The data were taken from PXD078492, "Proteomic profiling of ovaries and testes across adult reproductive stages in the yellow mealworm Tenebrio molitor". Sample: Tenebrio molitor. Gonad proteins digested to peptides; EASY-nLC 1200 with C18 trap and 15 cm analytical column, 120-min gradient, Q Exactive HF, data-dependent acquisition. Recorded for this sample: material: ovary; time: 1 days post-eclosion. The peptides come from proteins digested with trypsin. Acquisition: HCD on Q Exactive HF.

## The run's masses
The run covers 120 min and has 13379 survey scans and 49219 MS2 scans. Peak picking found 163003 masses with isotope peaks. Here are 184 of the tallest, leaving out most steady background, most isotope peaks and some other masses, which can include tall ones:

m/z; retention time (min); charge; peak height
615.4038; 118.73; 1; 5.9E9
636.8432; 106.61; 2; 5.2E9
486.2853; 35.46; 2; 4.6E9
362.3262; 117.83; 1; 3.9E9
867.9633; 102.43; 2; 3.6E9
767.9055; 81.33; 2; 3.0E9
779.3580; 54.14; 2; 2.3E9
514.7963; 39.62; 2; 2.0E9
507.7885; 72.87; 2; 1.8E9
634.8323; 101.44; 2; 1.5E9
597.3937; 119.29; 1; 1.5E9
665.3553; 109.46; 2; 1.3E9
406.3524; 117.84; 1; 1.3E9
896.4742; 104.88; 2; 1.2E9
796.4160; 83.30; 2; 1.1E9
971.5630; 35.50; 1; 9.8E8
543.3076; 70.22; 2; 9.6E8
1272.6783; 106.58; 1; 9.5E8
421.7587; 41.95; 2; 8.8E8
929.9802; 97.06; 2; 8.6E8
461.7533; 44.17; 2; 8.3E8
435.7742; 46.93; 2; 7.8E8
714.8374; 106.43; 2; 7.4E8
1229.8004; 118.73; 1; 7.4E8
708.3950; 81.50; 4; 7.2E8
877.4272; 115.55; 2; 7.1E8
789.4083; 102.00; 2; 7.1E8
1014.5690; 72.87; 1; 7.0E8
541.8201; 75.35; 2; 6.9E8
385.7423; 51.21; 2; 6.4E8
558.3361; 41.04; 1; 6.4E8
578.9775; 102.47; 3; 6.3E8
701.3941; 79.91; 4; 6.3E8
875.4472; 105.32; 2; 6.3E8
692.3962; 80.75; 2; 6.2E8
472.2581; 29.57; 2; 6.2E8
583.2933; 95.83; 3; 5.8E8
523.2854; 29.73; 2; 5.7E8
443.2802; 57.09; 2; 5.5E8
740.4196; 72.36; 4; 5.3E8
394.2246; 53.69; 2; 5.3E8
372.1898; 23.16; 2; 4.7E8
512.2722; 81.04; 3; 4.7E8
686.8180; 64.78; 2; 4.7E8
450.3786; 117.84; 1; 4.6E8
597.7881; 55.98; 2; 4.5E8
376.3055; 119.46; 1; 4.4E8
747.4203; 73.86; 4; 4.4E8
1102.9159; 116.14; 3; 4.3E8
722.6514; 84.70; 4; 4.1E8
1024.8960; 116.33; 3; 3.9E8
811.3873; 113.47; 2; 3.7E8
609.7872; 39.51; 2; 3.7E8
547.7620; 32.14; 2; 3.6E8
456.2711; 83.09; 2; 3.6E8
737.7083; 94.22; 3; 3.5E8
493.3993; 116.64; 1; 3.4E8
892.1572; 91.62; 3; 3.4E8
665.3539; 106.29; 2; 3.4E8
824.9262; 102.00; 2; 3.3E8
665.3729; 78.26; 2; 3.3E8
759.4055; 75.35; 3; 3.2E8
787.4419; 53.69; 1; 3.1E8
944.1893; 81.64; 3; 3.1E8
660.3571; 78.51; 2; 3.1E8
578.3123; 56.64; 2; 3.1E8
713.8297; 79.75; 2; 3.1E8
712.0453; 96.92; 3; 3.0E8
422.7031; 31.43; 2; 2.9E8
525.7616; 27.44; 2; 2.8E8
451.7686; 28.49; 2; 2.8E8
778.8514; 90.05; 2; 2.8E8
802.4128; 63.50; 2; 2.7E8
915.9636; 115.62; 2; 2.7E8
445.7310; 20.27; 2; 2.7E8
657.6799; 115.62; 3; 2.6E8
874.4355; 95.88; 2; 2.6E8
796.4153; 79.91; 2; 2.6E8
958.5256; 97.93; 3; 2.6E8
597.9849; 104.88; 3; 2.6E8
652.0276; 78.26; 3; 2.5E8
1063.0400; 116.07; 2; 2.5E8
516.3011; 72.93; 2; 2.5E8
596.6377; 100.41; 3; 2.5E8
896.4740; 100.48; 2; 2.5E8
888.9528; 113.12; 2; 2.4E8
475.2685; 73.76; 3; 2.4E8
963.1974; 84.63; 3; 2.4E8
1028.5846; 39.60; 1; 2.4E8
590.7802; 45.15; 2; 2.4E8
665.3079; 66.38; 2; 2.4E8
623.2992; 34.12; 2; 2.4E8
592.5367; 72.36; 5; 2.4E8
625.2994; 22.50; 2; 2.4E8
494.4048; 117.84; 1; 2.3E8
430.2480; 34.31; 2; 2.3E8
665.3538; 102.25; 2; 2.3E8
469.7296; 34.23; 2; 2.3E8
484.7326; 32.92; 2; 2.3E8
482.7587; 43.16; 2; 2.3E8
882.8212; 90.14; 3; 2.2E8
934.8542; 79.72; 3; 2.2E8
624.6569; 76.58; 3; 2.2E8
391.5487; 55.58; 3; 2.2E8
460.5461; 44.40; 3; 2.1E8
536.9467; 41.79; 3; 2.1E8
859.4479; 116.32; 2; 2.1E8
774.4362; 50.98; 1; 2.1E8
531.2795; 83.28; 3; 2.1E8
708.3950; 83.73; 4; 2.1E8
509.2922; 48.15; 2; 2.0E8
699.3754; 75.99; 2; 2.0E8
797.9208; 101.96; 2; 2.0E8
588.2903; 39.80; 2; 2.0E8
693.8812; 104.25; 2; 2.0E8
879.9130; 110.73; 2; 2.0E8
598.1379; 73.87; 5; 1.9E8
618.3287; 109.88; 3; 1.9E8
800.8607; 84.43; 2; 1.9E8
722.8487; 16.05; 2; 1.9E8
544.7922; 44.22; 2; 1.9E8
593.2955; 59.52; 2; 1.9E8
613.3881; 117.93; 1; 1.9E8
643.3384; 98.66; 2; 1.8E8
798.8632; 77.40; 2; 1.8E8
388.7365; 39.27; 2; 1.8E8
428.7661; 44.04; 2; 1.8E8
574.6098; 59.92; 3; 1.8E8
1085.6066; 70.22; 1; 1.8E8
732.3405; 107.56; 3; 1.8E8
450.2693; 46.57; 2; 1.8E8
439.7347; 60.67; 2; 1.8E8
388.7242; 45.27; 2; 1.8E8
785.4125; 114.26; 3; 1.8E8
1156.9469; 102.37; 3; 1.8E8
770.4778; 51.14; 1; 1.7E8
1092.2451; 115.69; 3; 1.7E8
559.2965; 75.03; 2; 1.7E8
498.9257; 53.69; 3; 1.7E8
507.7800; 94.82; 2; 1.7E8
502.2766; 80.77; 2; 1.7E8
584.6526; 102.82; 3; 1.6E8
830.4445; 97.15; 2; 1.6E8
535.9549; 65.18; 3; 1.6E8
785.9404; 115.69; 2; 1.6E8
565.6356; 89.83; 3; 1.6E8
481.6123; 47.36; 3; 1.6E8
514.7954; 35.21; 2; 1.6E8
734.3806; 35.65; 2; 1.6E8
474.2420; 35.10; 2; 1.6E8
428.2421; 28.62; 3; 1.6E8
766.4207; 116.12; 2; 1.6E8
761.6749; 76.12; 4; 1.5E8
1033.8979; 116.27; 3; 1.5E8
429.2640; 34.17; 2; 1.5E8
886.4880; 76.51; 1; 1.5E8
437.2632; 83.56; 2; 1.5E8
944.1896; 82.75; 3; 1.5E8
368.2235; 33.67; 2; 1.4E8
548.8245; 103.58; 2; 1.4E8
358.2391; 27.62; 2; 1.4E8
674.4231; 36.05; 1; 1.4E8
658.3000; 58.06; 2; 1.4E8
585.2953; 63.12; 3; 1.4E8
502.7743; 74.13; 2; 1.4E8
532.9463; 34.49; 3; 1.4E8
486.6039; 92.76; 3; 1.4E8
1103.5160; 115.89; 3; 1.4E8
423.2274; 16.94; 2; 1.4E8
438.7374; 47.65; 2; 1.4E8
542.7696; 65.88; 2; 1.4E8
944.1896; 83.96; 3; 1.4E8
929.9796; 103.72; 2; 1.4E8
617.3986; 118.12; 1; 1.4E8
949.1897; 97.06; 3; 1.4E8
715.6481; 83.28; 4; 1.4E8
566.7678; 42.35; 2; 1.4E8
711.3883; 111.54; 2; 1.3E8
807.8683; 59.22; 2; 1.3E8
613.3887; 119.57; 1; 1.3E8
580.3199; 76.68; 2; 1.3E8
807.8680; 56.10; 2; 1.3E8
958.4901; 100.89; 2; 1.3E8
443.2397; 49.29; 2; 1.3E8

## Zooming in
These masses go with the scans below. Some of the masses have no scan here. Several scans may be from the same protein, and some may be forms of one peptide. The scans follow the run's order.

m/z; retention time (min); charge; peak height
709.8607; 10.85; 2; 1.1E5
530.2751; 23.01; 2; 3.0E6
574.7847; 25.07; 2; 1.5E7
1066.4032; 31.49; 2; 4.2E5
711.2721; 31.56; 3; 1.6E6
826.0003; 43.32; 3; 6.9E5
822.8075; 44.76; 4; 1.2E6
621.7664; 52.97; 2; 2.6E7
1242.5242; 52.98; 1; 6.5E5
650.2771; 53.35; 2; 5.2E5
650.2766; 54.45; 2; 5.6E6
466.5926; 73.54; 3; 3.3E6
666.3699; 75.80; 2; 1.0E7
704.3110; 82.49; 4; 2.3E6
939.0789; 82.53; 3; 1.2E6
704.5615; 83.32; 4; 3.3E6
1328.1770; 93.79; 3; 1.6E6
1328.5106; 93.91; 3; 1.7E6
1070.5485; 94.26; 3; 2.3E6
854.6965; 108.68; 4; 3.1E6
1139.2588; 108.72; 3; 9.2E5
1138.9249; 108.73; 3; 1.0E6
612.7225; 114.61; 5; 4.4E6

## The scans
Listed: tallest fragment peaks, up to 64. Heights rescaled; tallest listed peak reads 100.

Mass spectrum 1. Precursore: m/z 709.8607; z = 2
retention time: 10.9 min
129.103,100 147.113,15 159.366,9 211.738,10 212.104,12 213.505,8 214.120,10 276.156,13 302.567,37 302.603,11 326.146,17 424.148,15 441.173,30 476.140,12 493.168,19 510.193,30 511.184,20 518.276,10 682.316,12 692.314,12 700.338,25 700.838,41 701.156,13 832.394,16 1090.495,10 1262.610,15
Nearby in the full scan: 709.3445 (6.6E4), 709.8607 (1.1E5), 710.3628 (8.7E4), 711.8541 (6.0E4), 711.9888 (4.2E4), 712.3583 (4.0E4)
Matched peaks: no assignments
Rank 1: unidentified

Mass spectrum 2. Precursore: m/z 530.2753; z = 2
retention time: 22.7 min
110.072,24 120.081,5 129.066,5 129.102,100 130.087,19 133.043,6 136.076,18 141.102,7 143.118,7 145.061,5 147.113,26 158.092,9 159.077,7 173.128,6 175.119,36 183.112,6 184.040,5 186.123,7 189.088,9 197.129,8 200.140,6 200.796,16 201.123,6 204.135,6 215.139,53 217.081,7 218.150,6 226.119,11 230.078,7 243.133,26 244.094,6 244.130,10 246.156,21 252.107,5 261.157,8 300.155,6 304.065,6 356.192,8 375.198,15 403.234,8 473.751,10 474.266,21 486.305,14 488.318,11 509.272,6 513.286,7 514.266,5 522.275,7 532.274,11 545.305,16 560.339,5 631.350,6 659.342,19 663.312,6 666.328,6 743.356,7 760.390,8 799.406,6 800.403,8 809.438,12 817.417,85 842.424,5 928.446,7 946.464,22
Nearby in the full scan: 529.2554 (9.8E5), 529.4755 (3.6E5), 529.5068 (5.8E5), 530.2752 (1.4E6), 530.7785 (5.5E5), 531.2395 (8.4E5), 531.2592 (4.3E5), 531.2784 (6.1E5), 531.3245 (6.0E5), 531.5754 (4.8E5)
Matched peaks: {"175.119": "y1", "246.156": "y2", "375.198": "y3", "474.266": "y4", "545.305": "y5", "659.342": "y6", "760.390": "y7", "817.417": "y8", "946.464": "y9", "243.133": "b2", "300.155": "b3", "158.092": "y1-NH3", "743.356": "y7-NH3", "799.406": "y8-H2O", "928.446": "y9-H2O", "215.139": "a2", "159.077": "internal GT"}
Rank 1: LEGTNAVEAR
Match probability: 99%
From: Succinate--CoA ligase [ADP-forming] subunit beta, mitochondrial (GEV33_006061, A0A8J6LC42)

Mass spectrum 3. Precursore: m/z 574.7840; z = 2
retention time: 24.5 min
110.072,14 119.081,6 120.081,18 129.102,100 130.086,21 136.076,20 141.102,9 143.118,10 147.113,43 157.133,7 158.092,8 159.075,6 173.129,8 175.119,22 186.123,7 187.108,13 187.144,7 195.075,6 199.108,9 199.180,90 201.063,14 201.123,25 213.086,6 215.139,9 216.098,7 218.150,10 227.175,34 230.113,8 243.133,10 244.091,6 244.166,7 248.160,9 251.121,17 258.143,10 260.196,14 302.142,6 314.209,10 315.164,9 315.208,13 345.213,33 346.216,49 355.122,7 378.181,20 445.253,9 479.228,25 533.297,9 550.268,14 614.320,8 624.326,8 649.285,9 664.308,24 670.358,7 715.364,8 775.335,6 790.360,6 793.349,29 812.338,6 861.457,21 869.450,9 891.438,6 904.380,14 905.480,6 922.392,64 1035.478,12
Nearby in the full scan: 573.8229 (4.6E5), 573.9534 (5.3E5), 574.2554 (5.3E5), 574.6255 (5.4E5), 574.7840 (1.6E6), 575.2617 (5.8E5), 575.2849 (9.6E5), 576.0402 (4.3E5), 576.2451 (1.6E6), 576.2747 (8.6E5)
Matched peaks: {"147.113": "y1", "218.150": "y2", "378.181": "y3", "479.228": "y4", "550.268": "y5", "664.308": "y6", "793.349": "y7", "922.392": "y8", "1035.478": "y9", "227.175": "b2", "129.102": "y1-H2O", "130.086": "y1-NH3", "201.123": "y2-NH3", "775.335": "y7-H2O", "904.380": "y8-H2O", "199.180": "a2", "215.139": "internal LE-CO", "216.098": "internal EN-CO", "243.133": "internal LE", "244.091": "internal EN"}
Rank 1: LLEENATC[+57.0215]AK
Match probability: 99%
From: PH domain-containing protein (GEV33_004640, A0A8J6HR49)

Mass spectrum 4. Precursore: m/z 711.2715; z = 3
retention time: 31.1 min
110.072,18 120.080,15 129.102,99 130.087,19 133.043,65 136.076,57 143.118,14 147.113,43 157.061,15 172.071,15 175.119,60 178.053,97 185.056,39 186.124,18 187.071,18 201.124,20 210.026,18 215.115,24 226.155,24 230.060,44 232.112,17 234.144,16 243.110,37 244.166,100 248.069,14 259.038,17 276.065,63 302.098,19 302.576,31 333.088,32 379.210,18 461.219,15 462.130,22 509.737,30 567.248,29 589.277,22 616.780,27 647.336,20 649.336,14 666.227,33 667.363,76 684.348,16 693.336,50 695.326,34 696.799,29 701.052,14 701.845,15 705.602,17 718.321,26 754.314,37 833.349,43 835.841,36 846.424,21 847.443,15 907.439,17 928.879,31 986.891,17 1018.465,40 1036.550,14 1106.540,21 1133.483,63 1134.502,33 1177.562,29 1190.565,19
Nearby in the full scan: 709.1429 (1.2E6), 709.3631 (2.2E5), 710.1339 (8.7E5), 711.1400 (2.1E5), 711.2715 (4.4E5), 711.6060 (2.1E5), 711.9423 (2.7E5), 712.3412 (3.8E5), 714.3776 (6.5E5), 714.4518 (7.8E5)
Matched peaks: {"147.113": "y1", "244.166": "y2", "461.219": "y4", "589.277": "y5", "718.321": "y6", "833.349": "y7", "1018.465": "y9", "509.737": "y9^2", "1133.483": "y10", "567.248": "y10^2", "616.780": "y11^2", "696.799": "y12^2", "754.314": "y13^2", "835.841": "y14^2", "928.879": "y16^2", "276.065": "b2", "333.088": "b3", "462.130": "b4", "129.102": "y1-H2O", "130.087": "y1-NH3", "226.155": "y2-H2O", "133.043": "a1", "248.069": "a2", "705.602": "precursor-NH3^3", "186.124": "internal GK", "187.071": "internal GE", "302.098": "internal DGE", "136.076": "immonium Y"}
Rank 1: C[+57.0215]DGEYDC[+57.0215]VDGKDEQGC[+57.0215]PK
Match probability: 99%
From: PH domain-containing protein (GEV33_004640, A0A8J6HR49)

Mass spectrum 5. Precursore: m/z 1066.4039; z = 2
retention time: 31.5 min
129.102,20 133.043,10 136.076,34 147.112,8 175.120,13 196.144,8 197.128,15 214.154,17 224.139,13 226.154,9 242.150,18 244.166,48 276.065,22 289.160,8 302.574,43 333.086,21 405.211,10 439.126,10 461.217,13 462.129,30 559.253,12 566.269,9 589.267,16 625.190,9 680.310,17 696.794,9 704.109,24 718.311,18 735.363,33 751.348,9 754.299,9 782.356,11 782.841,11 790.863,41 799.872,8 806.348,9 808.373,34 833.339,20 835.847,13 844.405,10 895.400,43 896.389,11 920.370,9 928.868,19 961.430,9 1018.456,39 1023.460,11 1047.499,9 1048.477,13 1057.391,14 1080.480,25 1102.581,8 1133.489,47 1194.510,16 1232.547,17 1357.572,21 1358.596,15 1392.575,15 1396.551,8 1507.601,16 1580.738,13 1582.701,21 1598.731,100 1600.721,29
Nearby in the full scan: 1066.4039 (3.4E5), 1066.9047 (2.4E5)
The same neutral mass as scan 4, at another charge and at about the same time. The peaks in common include scan 4's y6, y7, y9, y10, y12^2, y13^2, y14^2 and y16^2.
Matched peaks: {"147.112": "y1", "244.166": "y2", "461.217": "y4", "589.267": "y5", "718.311": "y6", "833.339": "y7", "961.430": "y8", "1018.456": "y9", "1133.489": "y10", "1232.547": "y11", "1392.575": "y12", "696.794": "y12^2", "1507.601": "y13", "754.299": "y13^2", "835.847": "y14^2", "928.868": "y16^2", "276.065": "b2", "333.086": "b3", "462.129": "b4", "625.190": "b5", "129.102": "y1-H2O", "226.154": "y2-H2O", "920.370": "y16-NH3^2", "133.043": "a1", "1057.391": "precursor-H2O^2", "439.126": "internal YDC[+57.0215]", "136.076": "immonium Y"}
Rank 1: C[+57.0215]DGEYDC[+57.0215]VDGKDEQGC[+57.0215]PK
Match probability: 99%
From: PH domain-containing protein (GEV33_004640, A0A8J6HR49)

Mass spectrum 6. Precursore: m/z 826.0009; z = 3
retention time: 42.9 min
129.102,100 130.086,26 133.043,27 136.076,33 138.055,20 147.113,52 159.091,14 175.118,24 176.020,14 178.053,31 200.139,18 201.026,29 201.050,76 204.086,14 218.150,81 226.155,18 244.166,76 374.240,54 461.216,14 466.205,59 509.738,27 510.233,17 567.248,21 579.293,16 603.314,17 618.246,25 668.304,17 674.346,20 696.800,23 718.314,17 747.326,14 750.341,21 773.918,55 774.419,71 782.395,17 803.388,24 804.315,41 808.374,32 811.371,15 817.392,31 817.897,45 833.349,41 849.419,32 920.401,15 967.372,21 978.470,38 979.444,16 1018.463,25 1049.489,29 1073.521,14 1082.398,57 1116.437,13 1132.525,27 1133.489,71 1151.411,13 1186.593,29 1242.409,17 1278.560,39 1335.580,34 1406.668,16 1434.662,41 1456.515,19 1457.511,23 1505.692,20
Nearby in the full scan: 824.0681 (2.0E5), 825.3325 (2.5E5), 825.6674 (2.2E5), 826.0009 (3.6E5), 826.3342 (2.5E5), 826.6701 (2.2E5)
Matched peaks: {"147.113": "y1", "244.166": "y2", "461.216": "y4", "718.314": "y6", "833.349": "y7", "1018.463": "y9", "509.738": "y9^2", "1133.489": "y10", "567.248": "y10^2", "696.800": "y12^2", "618.246": "b4", "804.315": "b6", "967.372": "b7", "1082.398": "b8", "1456.515": "b11", "129.102": "y1-H2O", "130.086": "y1-NH3", "226.155": "y2-H2O", "133.043": "immonium C(cam)", "136.076": "immonium Y", "159.091": "immonium W", "1457.511": "b11 isotope"}
Rank 1: WRC[+57.0215]DGEYDC[+57.0215]VDGKDEQGC[+57.0215]PK with an M+2 precursor
Match probability: 99%
From: PH domain-containing protein (GEV33_004640, A0A8J6HR49)

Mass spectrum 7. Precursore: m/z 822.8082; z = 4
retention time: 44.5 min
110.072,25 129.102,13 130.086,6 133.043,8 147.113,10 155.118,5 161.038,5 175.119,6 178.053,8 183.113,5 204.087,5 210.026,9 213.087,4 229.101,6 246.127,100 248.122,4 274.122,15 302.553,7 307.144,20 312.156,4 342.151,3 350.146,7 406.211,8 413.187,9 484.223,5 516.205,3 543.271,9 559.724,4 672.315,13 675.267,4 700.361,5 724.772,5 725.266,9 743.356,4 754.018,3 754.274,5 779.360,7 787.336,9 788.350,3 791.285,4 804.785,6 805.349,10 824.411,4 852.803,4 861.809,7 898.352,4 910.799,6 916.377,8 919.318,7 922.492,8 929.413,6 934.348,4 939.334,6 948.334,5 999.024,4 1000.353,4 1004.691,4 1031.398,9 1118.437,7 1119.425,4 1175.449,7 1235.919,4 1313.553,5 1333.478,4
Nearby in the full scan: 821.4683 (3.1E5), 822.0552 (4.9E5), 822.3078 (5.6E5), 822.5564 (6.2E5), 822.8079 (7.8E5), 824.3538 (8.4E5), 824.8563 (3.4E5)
Matched peaks: {"147.113": "y1", "307.144": "y2", "406.211": "y3", "543.271": "y4", "672.315": "y5", "787.336": "y6", "916.377": "y7", "1031.398": "y8", "516.205": "y8^2", "1118.437": "y9", "559.724": "y9^2", "1175.449": "y10", "1004.691": "y24^3", "274.122": "b2", "675.267": "b10^2", "129.102": "y1-H2O", "130.086": "y1-NH3", "852.803": "b13-NH3^2", "133.043": "a1", "246.127": "a2", "213.087": "internal PD", "350.146": "internal PDH", "110.072": "immonium H"}
Rank 1: C[+57.0215]IPDHWQC[+57.0215]DHEQDC[+57.0215]NDGSDEDEHVC[+57.0215]K with an M+3 precursor
Match probability: 90%
From: PH domain-containing protein (GEV33_004640, A0A8J6HR49)

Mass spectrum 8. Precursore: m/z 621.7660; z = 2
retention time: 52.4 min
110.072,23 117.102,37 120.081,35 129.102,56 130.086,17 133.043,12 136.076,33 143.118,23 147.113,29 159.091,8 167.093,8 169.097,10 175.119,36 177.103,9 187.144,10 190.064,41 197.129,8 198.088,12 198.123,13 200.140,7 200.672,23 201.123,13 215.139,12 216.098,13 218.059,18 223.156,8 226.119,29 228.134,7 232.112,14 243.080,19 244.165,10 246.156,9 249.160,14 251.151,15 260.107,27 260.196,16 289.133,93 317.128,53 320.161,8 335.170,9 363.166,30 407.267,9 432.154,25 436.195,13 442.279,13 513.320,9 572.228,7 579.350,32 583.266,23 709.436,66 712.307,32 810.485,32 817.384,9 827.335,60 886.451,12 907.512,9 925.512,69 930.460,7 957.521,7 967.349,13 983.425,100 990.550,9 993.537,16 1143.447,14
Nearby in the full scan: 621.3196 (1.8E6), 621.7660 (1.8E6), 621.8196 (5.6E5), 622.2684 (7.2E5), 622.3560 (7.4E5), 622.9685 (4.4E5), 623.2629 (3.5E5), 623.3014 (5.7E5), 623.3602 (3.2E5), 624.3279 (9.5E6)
Matched peaks: {"175.119": "y1", "436.195": "y3", "583.266": "y4", "712.307": "y5", "827.335": "y6", "983.425": "y8", "1143.447": "y9", "572.228": "y9^2", "260.107": "b2", "317.128": "b3", "232.112": "a2", "289.133": "a3", "432.154": "internal C[+57.0215]GVD", "120.081": "immonium F", "133.043": "immonium C(cam)"}
Rank 1: VC[+57.0215]GVDEFTC[+57.0215]R
Match probability: 99%
From: PH domain-containing protein (GEV33_004640, A0A8J6HR49)

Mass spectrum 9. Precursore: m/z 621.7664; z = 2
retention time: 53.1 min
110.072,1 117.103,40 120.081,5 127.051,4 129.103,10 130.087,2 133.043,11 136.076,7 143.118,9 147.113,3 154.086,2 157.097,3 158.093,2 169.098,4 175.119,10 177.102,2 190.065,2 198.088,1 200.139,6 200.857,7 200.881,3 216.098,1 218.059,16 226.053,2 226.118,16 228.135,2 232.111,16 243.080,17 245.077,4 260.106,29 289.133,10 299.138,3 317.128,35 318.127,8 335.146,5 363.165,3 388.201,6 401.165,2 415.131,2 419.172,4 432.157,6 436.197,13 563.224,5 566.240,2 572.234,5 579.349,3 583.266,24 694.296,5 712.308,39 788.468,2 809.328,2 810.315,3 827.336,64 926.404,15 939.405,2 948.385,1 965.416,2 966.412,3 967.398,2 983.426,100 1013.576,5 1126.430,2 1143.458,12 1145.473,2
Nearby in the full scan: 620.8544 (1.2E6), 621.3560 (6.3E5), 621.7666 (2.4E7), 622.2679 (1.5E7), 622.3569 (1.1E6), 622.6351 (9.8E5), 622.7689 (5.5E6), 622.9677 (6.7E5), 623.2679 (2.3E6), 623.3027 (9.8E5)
Same precursor as scan 8. The peaks in common include scan 8's y1, y3, y4, y5, y6, y8, y9 and y9^2.
Matched peaks: {"175.119": "y1", "335.146": "y2", "436.197": "y3", "583.266": "y4", "712.308": "y5", "827.336": "y6", "926.404": "y7", "983.426": "y8", "1143.458": "y9", "572.234": "y9^2", "260.106": "b2", "317.128": "b3", "158.093": "y1-NH3", "318.127": "y2-NH3", "419.172": "y3-NH3", "566.240": "y4-NH3", "694.296": "y5-H2O", "809.328": "y6-H2O", "810.315": "y6-NH3", "965.416": "y8-H2O", "1126.430": "y9-NH3", "563.224": "y9-H2O^2", "232.111": "a2", "289.133": "a3", "129.103": "internal GV-CO", "157.097": "internal GV", "190.065": "internal C[+57.0215]G-CO", "218.059": "internal C[+57.0215]G", "245.077": "internal DE", "401.165": "internal GVDE", "432.157": "internal C[+57.0215]GVD", "120.081": "immonium F", "133.043": "immonium C(cam)"}
Rank 1: VC[+57.0215]GVDEFTC[+57.0215]R
Match probability: 99%
From: PH domain-containing protein (GEV33_004640, A0A8J6HR49)

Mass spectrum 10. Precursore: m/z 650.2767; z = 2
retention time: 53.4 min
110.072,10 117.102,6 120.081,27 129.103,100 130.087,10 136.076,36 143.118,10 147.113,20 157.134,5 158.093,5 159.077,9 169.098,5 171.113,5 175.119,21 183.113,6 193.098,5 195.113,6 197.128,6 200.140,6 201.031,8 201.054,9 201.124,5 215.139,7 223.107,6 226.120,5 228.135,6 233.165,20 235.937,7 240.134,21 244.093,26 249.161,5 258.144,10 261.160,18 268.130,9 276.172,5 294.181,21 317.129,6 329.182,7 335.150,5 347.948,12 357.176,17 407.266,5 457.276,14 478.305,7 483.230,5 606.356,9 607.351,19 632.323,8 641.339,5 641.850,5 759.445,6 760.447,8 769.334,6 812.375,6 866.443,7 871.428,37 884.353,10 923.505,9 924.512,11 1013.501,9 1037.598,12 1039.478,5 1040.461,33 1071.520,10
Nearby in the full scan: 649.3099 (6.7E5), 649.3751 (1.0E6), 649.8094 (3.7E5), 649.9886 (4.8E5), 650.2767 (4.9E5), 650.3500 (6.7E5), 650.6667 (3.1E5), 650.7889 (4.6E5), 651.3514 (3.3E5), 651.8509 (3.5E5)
Matched peaks: {"175.119": "y1", "335.150": "y2", "769.334": "y5", "884.353": "y6", "1040.461": "y8", "317.129": "b3", "158.093": "y1-NH3", "120.081": "immonium F"}
Rank 1: VC[+57.0215]GVDE[+57.0215]FTC[+57.0215]R
Match probability: 35%
From: PH domain-containing protein (GEV33_004640, A0A8J6HR49), if the peptide is right

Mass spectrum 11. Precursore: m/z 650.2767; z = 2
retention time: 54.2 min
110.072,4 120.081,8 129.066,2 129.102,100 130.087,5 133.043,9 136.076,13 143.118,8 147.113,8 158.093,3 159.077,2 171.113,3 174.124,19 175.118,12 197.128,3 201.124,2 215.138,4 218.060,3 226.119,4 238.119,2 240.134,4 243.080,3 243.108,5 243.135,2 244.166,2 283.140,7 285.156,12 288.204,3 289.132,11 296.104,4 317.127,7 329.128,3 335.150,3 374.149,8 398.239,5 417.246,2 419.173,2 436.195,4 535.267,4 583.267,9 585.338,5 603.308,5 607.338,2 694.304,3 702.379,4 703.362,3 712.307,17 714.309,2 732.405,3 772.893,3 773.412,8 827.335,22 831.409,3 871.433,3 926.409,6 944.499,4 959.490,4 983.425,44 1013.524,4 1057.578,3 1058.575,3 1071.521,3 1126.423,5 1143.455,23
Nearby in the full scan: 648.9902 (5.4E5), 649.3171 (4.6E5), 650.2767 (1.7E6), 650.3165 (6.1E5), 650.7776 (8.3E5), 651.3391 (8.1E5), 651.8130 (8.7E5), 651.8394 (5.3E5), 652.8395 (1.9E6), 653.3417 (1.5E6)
Relative to scan 9, the neutral mass is about 57.02 Da heavier. Shared peaks include scan 9's y2, y3, y4, y5, y6, y7, y8 and y9. Shifted by that mass: that scan's b2 to 317.127, b3 to 374.149.
Matched peaks: {"175.118": "y1", "335.150": "y2", "436.195": "y3", "583.267": "y4", "712.307": "y5", "827.335": "y6", "926.409": "y7", "983.425": "y8", "1143.455": "y9", "317.127": "b2", "374.149": "b3", "158.093": "y1-NH3", "419.173": "y3-NH3", "694.304": "y5-H2O", "1126.423": "y9-NH3", "129.102": "a1", "289.132": "a2", "218.060": "internal C[+57.0215]G", "120.081": "immonium F", "133.043": "immonium C(cam)"}
Rank 1: [+57.0215]-VC[+57.0215]GVDEFTC[+57.0215]R
Match probability: 85%
From: PH domain-containing protein (GEV33_004640, A0A8J6HR49)

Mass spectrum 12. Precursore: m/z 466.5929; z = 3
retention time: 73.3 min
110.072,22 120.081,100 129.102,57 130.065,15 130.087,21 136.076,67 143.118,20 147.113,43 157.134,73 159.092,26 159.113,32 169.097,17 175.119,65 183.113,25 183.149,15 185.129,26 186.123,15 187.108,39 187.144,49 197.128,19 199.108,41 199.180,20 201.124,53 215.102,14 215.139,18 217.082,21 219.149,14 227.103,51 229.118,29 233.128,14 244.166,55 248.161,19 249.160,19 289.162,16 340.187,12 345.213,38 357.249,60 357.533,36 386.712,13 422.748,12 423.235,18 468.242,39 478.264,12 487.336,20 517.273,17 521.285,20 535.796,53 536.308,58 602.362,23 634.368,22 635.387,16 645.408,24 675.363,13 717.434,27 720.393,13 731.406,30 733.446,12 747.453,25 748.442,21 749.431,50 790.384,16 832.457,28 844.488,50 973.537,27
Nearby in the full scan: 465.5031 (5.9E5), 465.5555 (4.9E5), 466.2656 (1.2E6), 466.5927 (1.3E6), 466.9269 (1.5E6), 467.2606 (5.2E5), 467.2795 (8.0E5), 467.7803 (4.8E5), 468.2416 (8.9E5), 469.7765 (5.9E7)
Matched peaks: {"147.113": "y1", "187.144": "y3^2", "487.336": "y4", "244.166": "y4^2", "602.362": "y5", "844.488": "y7", "422.748": "y7^2", "129.102": "y1-H2O", "130.087": "y1-NH3", "521.285": "y9-NH3^2"}
Rank 1: KNPVDEIDNLLK
Match probability: 45%
From: Flap endonuclease GEN (GEV33_007765, A0A8J6HHW4), if the peptide is right

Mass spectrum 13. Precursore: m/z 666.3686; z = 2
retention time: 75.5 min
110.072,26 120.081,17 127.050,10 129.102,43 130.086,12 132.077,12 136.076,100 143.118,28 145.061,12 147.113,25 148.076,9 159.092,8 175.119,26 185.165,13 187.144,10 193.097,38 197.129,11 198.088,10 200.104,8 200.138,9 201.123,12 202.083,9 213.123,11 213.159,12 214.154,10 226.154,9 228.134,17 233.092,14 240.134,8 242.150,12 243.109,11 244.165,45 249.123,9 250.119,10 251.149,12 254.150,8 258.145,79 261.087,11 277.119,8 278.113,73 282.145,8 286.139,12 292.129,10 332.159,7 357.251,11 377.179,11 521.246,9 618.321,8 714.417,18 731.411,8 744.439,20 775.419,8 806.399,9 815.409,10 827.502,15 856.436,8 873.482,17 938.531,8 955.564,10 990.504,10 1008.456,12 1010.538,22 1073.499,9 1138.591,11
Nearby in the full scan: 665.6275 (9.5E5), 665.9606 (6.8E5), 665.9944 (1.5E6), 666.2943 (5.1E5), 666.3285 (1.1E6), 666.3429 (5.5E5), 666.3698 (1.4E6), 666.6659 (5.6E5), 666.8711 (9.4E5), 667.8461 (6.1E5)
Matched peaks: {"147.113": "y1", "244.165": "y2", "357.251": "y3", "714.417": "y7", "827.502": "y8", "955.564": "y9", "278.113": "b2", "377.179": "b3", "618.321": "b5", "129.102": "y1-H2O", "130.086": "y1-NH3", "226.154": "y2-H2O", "938.531": "y9-NH3", "261.087": "b2-NH3", "250.119": "a2", "136.076": "immonium Y"}
Rank 1: YNVQLGNSVIPK
Match probability: 99%
From: NADP-dependent oxidoreductase domain-containing protein (GEV33_012277, A0A8J6H9C6)

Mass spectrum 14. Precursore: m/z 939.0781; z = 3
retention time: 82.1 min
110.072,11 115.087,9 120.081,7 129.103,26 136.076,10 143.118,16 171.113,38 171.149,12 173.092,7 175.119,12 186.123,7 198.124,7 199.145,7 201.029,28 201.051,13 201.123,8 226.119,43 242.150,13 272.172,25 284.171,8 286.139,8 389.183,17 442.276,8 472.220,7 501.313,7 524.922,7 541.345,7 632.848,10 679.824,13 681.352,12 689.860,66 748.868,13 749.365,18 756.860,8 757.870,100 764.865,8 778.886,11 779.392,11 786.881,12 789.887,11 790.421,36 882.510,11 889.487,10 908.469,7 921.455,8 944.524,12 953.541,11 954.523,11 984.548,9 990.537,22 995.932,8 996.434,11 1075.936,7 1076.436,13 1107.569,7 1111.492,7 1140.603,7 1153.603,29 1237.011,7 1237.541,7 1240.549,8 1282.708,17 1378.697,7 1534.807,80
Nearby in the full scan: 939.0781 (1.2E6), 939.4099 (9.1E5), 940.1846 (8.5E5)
Matched peaks: {"284.171": "y2", "908.469": "y7", "1240.549": "y10", "995.932": "y16^2", "1075.936": "y17^2", "171.113": "b2", "242.150": "b3", "129.103": "y1-H2O", "143.118": "a2", "110.072": "immonium H", "120.081": "immonium F", "136.076": "immonium Y", "996.434": "y16^2 isotope", "1076.436": "y17^2 isotope"}
Rank 1: VAATSSFC[+57.0215]LSEEYEC[+57.0215]GDHLTC[+57.0215]IHK with an M+1 precursor
Match probability: 90%
From: PH domain-containing protein (GEV33_004640, A0A8J6HR49)

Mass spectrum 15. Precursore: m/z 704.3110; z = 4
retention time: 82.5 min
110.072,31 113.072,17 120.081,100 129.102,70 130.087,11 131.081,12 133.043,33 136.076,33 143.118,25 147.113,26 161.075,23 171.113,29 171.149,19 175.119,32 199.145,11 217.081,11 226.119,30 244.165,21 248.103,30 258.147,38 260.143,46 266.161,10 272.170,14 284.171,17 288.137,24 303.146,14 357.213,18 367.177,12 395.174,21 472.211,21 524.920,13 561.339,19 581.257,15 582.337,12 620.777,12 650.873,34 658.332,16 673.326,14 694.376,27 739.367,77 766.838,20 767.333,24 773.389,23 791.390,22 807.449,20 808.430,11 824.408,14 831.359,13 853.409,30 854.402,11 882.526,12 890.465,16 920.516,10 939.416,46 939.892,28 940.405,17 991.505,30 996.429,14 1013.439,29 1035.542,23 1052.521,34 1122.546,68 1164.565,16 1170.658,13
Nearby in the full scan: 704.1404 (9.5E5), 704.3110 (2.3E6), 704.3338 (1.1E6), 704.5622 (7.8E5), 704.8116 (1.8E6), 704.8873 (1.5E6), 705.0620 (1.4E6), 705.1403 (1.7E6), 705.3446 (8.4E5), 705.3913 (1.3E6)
Matched peaks: {"147.113": "y1", "284.171": "y2", "658.332": "y5", "620.777": "y10^2", "766.838": "y12^2", "831.359": "y13^2", "171.113": "b2", "129.102": "y1-H2O", "130.087": "y1-NH3", "266.161": "y2-H2O", "890.465": "y7-H2O", "143.118": "a2", "110.072": "immonium H", "120.081": "immonium F", "133.043": "immonium C(cam)", "136.076": "immonium Y"}
Rank 1: VAATSSFC[+57.0215]LSEEYEC[+57.0215]GDHLTC[+57.0215]IHK
Match probability: 90%
From: PH domain-containing protein (GEV33_004640, A0A8J6HR49)

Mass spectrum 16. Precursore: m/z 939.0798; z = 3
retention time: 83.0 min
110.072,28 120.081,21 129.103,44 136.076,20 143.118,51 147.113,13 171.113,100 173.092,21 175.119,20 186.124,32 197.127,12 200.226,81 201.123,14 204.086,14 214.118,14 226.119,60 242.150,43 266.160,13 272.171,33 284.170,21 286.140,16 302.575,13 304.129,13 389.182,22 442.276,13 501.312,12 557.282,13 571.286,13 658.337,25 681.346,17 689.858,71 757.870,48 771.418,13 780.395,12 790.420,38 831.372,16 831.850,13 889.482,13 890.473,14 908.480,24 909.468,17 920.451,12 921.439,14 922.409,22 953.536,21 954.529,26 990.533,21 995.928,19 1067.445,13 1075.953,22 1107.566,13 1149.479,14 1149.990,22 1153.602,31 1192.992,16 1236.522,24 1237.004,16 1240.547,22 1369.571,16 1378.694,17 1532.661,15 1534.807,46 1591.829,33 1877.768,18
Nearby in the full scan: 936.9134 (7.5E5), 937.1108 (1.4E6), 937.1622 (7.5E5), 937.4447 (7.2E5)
Matched peaks: {"147.113": "y1", "284.170": "y2", "557.282": "y4", "658.337": "y5", "771.418": "y6", "908.480": "y7", "1240.547": "y10", "1532.661": "y12", "831.372": "y13^2", "1877.768": "y15", "995.928": "y16^2", "1075.953": "y17^2", "1149.479": "y18^2", "1192.992": "y19^2", "1236.522": "y20^2", "171.113": "b2", "242.150": "b3", "129.103": "y1-H2O", "266.160": "y2-H2O", "890.473": "y7-H2O", "1067.445": "y17-NH3^2", "143.118": "a2", "110.072": "immonium H", "120.081": "immonium F", "136.076": "immonium Y", "1149.990": "y18^2 isotope"}
Rank 1: VAATSSFC[+57.0215]LSEEYEC[+57.0215]GDHLTC[+57.0215]IHK with an M+1 precursor
Match probability: 99%
From: PH domain-containing protein (GEV33_004640, A0A8J6HR49)

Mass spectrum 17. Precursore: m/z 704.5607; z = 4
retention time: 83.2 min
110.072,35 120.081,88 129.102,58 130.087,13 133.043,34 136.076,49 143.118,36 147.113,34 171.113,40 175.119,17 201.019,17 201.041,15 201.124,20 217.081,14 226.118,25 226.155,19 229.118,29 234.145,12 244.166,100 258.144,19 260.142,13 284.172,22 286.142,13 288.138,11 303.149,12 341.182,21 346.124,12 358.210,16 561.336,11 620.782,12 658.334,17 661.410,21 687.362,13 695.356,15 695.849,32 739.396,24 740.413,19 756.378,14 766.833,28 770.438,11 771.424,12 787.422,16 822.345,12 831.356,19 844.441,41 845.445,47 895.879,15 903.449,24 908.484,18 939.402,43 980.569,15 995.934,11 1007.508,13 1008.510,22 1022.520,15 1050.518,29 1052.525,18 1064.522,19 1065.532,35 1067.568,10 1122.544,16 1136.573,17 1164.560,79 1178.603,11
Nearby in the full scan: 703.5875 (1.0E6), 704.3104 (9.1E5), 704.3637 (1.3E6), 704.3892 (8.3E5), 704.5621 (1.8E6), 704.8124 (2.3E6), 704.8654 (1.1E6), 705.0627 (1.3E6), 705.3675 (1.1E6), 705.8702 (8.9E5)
Matched peaks: {"147.113": "y1", "284.172": "y2", "658.334": "y5", "771.424": "y6", "908.484": "y7", "620.782": "y10^2", "766.833": "y12^2", "831.356": "y13^2", "895.879": "y14^2", "939.402": "y15^2", "995.934": "y16^2", "171.113": "b2", "129.102": "y1-H2O", "130.087": "y1-NH3", "822.345": "y13-H2O^2", "143.118": "a2", "346.124": "internal SEE", "110.072": "immonium H", "120.081": "immonium F", "133.043": "immonium C(cam)", "136.076": "immonium Y"}
Rank 1: VAATSSFC[+57.0215]LSEEYEC[+57.0215]GDHLTC[+57.0215]IHK with an M+1 precursor
Match probability: 99%
From: PH domain-containing protein (GEV33_004640, A0A8J6HR49)

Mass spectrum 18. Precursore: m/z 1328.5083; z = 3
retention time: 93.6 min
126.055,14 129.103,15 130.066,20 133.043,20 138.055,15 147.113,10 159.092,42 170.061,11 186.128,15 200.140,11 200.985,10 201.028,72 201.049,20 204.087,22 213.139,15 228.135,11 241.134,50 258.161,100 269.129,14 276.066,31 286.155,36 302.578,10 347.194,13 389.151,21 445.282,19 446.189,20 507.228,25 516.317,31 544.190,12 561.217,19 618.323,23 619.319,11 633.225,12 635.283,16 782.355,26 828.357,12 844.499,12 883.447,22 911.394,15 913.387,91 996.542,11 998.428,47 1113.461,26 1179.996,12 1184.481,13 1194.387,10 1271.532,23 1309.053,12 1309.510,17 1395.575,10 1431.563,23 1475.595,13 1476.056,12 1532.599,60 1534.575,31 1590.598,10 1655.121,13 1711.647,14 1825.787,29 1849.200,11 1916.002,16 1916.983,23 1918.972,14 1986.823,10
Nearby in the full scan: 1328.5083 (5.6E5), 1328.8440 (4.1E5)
Matched peaks: {"147.113": "y1", "347.194": "y3", "507.228": "y4", "635.283": "y5", "782.355": "y6", "911.394": "y7", "998.428": "y8", "1113.461": "y9", "1184.481": "y10", "1271.532": "y11", "1431.563": "y12", "1532.599": "y13", "1825.787": "y16", "913.387": "y16^2", "1309.053": "y23^2", "286.155": "b2", "446.189": "b3", "561.217": "b4", "129.103": "y1-H2O", "130.066": "y2-NH3^2", "258.161": "a2", "276.066": "internal C[+57.0215]D", "389.151": "internal C[+57.0215]DL", "133.043": "immonium C(cam)", "159.092": "immonium W"}
Rank 1: WVC[+57.0215]DLEDDC[+57.0215]GDGSDEKDC[+57.0215]PPVTC[+57.0215]SADSEFQC[+57.0215]AEK with an M+2 precursor
Match probability: 99%
From: PH domain-containing protein (GEV33_004640, A0A8J6HR49)

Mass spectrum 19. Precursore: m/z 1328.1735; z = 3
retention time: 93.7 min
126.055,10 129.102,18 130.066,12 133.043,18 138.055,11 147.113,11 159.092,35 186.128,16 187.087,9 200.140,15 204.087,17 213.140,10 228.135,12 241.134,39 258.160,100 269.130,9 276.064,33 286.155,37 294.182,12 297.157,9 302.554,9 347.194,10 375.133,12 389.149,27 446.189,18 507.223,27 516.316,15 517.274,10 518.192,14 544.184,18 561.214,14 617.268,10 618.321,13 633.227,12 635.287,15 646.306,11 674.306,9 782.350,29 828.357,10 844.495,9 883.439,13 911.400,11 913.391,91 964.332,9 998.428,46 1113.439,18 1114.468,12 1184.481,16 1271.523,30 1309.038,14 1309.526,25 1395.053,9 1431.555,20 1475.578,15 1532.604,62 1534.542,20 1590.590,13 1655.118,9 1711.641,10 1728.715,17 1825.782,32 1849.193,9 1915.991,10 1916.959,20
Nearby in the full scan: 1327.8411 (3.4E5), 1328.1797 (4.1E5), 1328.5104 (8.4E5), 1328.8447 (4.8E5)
Matched peaks: {"147.113": "y1", "347.194": "y3", "507.223": "y4", "635.287": "y5", "782.350": "y6", "911.400": "y7", "998.428": "y8", "1113.439": "y9", "1184.481": "y10", "1271.523": "y11", "1431.555": "y12", "1532.604": "y13", "1728.715": "y15", "1825.782": "y16", "913.391": "y16^2", "1309.038": "y23^2", "1395.053": "y25^2", "286.155": "b2", "446.189": "b3", "561.214": "b4", "674.306": "b5", "129.102": "y1-H2O", "130.066": "y2-NH3^2", "617.268": "y5-H2O", "258.160": "a2", "646.306": "a5", "276.064": "internal C[+57.0215]D", "294.182": "internal PPV", "375.133": "internal VC[+57.0215]D", "389.149": "internal C[+57.0215]DL", "518.192": "internal C[+57.0215]DLE", "133.043": "immonium C(cam)", "159.092": "immonium W"}
Rank 1: WVC[+57.0215]DLEDDC[+57.0215]GDGSDEKDC[+57.0215]PPVTC[+57.0215]SADSEFQC[+57.0215]AEK with an M+1 precursor
Match probability: 99%
From: PH domain-containing protein (GEV33_004640, A0A8J6HR49)

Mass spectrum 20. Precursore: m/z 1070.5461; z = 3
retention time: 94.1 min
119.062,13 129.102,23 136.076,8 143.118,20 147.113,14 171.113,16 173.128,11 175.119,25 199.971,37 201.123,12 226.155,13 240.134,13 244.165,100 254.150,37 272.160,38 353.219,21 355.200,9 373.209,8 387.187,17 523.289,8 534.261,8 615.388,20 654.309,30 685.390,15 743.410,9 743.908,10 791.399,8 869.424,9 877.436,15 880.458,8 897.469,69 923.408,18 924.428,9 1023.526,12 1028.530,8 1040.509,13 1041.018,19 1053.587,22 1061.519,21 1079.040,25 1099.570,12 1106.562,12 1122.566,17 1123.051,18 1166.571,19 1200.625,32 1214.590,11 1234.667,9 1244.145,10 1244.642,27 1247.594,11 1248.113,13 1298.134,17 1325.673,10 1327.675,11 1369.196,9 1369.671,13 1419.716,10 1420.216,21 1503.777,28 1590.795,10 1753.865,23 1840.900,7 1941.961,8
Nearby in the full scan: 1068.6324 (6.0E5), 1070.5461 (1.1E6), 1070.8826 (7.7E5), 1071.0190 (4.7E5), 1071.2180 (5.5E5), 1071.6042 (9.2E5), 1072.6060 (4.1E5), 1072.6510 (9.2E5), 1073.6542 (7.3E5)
Matched peaks: {"147.113": "y1", "244.165": "y2", "685.390": "y6", "897.469": "y8", "1166.571": "y11", "1023.526": "y18^2", "1200.625": "y22^2", "1244.145": "y23^2", "1325.673": "y24^2", "1369.196": "y25^2", "1419.716": "y26^2", "171.113": "b2", "272.160": "b3", "1503.777": "b15", "129.102": "y1-H2O", "226.155": "y2-H2O", "880.458": "y8-NH3", "1590.795": "y14-H2O", "254.150": "b3-H2O", "353.219": "b4-H2O", "791.399": "b8-H2O", "143.118": "a2", "173.128": "internal TV-CO", "201.123": "internal TV", "355.200": "internal SPLG", "654.309": "internal PDVIND", "136.076": "immonium Y", "1244.642": "y23^2 isotope", "1420.216": "y26^2 isotope"}
Rank 1: GITVTSYSPLGSPSRPWQKPGDPDVINDPK with an M+1 precursor
Match probability: 90%
From: NADP-dependent oxidoreductase domain-containing protein (GEV33_012277, A0A8J6H9C6)

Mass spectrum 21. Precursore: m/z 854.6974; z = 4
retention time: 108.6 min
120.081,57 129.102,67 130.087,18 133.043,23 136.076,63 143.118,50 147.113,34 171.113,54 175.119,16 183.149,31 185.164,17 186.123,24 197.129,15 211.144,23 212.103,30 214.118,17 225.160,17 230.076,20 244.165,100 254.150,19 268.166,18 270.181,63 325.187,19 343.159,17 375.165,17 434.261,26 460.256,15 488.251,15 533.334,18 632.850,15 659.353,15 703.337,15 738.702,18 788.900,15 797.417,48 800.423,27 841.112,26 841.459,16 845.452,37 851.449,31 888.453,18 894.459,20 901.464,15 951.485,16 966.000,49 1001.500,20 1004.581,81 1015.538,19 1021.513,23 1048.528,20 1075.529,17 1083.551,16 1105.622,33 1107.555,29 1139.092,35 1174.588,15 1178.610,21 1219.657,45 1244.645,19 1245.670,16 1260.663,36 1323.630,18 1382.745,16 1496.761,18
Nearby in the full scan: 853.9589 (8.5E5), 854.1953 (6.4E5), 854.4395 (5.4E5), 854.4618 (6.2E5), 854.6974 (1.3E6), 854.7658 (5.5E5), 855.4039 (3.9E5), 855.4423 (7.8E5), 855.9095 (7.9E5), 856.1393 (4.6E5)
Matched peaks: {"147.113": "y1", "244.165": "y2", "1244.645": "y11", "1260.663": "y22^2", "171.113": "b2", "270.181": "b3", "1021.513": "b18^2", "129.102": "y1-H2O", "130.087": "y1-NH3", "143.118": "a2", "268.166": "internal PLG", "343.159": "internal LND", "133.043": "immonium C(cam)", "136.076": "immonium Y"}
Rank 1: GIVLTSYC[+57.0215]PLGSPERPWQKPGDLYILNDPK with an M+2 precursor
Match probability: 90%
From: NADP-dependent oxidoreductase domain-containing protein (GEV33_012277, A0A8J6H9C6)

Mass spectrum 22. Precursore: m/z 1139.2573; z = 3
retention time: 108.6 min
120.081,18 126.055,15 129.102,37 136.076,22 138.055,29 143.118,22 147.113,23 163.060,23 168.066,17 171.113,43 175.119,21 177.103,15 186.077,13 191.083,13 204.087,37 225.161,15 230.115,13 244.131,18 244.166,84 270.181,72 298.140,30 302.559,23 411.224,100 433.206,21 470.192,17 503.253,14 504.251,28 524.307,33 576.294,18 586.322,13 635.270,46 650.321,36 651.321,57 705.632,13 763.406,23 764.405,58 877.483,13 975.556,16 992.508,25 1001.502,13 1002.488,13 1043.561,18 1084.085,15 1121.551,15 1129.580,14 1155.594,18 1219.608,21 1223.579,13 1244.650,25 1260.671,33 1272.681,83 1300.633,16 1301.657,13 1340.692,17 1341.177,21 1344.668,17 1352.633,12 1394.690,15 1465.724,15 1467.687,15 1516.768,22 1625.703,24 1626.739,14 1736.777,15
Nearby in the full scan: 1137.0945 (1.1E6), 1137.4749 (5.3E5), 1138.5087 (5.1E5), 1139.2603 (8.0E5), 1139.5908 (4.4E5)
Matched peaks: {"147.113": "y1", "244.166": "y2", "586.322": "y5", "975.556": "y8", "1244.650": "y11", "1155.594": "y20^2", "1260.671": "y22^2", "1340.692": "y23^2", "1465.724": "y25^2", "171.113": "b2", "270.181": "b3", "129.102": "y1-H2O", "1129.580": "y10-H2O", "143.118": "a2", "136.076": "immonium Y"}
Rank 1: GIVLTSYC[+57.0215]PLGSPERPWQKPGDLYILNDPK with an M+2 precursor
Match probability: 90%
From: NADP-dependent oxidoreductase domain-containing protein (GEV33_012277, A0A8J6H9C6)

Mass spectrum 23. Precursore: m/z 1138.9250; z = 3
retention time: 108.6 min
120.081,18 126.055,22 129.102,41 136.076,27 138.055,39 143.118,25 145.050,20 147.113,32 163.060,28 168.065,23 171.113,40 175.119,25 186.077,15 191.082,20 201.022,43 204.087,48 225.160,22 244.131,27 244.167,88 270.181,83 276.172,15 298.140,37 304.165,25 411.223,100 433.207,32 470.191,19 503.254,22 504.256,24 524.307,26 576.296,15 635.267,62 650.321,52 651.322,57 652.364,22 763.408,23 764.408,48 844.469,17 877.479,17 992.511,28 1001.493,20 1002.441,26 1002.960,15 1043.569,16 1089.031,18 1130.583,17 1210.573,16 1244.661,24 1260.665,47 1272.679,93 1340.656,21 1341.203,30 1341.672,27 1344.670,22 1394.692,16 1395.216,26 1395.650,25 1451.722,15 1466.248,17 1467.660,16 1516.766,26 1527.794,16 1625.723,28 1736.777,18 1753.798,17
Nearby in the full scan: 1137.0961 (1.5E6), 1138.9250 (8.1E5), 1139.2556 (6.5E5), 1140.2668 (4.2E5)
Matched peaks: {"147.113": "y1", "244.167": "y2", "1244.661": "y11", "1260.665": "y22^2", "171.113": "b2", "270.181": "b3", "129.102": "y1-H2O", "143.118": "a2", "136.076": "immonium Y"}
Rank 1: GIVLTSYC[+57.0215]PLGSPERPWQKPGDLYILNDPK with an M+1 precursor
Match probability: 60%
From: NADP-dependent oxidoreductase domain-containing protein (GEV33_012277, A0A8J6H9C6), if the peptide is right

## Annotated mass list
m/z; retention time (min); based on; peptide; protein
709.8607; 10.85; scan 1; no label; -
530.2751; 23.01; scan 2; LEGTNAVEAR; Succinate--CoA ligase [ADP-forming] subunit beta, mitochondrial (A0A8J6LC42)
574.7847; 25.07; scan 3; LLEENATC[+57.0215]AK; PH domain-containing protein (A0A8J6HR49)
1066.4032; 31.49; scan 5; C[+57.0215]DGEYDC[+57.0215]VDGKDEQGC[+57.0215]PK; PH domain-containing protein (A0A8J6HR49)
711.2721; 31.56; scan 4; C[+57.0215]DGEYDC[+57.0215]VDGKDEQGC[+57.0215]PK; PH domain-containing protein (A0A8J6HR49)
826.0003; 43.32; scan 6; WRC[+57.0215]DGEYDC[+57.0215]VDGKDEQGC[+57.0215]PK with an M+2 precursor; PH domain-containing protein (A0A8J6HR49)
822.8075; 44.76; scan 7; C[+57.0215]IPDHWQC[+57.0215]DHEQDC[+57.0215]NDGSDEDEHVC[+57.0215]K with an M+3 precursor; PH domain-containing protein (A0A8J6HR49)
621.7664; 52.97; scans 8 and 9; VC[+57.0215]GVDEFTC[+57.0215]R; PH domain-containing protein (A0A8J6HR49)
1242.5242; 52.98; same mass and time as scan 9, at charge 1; VC[+57.0215]GVDEFTC[+57.0215]R; PH domain-containing protein (A0A8J6HR49)
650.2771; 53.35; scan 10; VC[+57.0215]GVDE[+57.0215]FTC[+57.0215]R (only a guess); PH domain-containing protein (A0A8J6HR49), if the peptide is right
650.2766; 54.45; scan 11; [+57.0215]-VC[+57.0215]GVDEFTC[+57.0215]R; PH domain-containing protein (A0A8J6HR49)
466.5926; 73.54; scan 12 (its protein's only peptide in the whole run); KNPVDEIDNLLK (only a guess); Flap endonuclease GEN (A0A8J6HHW4), if the peptide is right (rests on one peptide)
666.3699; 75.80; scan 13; YNVQLGNSVIPK; NADP-dependent oxidoreductase domain-containing protein (A0A8J6H9C6)
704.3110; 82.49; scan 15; VAATSSFC[+57.0215]LSEEYEC[+57.0215]GDHLTC[+57.0215]IHK; PH domain-containing protein (A0A8J6HR49)
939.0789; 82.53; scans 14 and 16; VAATSSFC[+57.0215]LSEEYEC[+57.0215]GDHLTC[+57.0215]IHK with an M+1 precursor; PH domain-containing protein (A0A8J6HR49)
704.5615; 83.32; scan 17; VAATSSFC[+57.0215]LSEEYEC[+57.0215]GDHLTC[+57.0215]IHK with an M+1 precursor; PH domain-containing protein (A0A8J6HR49)
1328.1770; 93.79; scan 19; WVC[+57.0215]DLEDDC[+57.0215]GDGSDEKDC[+57.0215]PPVTC[+57.0215]SADSEFQC[+57.0215]AEK with an M+1 precursor; PH domain-containing protein (A0A8J6HR49)
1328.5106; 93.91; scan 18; WVC[+57.0215]DLEDDC[+57.0215]GDGSDEKDC[+57.0215]PPVTC[+57.0215]SADSEFQC[+57.0215]AEK with an M+2 precursor; PH domain-containing protein (A0A8J6HR49)
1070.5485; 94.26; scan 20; GITVTSYSPLGSPSRPWQKPGDPDVINDPK with an M+1 precursor; NADP-dependent oxidoreductase domain-containing protein (A0A8J6H9C6)
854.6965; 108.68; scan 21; GIVLTSYC[+57.0215]PLGSPERPWQKPGDLYILNDPK with an M+2 precursor; NADP-dependent oxidoreductase domain-containing protein (A0A8J6H9C6)
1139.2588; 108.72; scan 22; GIVLTSYC[+57.0215]PLGSPERPWQKPGDLYILNDPK with an M+2 precursor; NADP-dependent oxidoreductase domain-containing protein (A0A8J6H9C6)
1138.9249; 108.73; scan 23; GIVLTSYC[+57.0215]PLGSPERPWQKPGDLYILNDPK with an M+1 precursor (uncertain); NADP-dependent oxidoreductase domain-containing protein (A0A8J6H9C6), if the peptide is right
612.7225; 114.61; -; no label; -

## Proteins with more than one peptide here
- Scans 3, 4, 5, 6, 7, 8, 9, 11, 14, 15, 16, 17, 18 and 19: 7 peptides of PH domain-containing protein (GEV33_004640, A0A8J6HR49). These scans cover residues 21-30, 40-65, 68-77, 126-159 and 166-209 of its 995 residues. Scan 10 may belong here too.
- Scans 13, 20, 21 and 22: 3 peptides of NADP-dependent oxidoreductase domain-containing protein (GEV33_012277, A0A8J6H9C6). These scans cover residues 208-237, 256-267 and 556-585 of its 670 residues. Scan 23 may belong here too.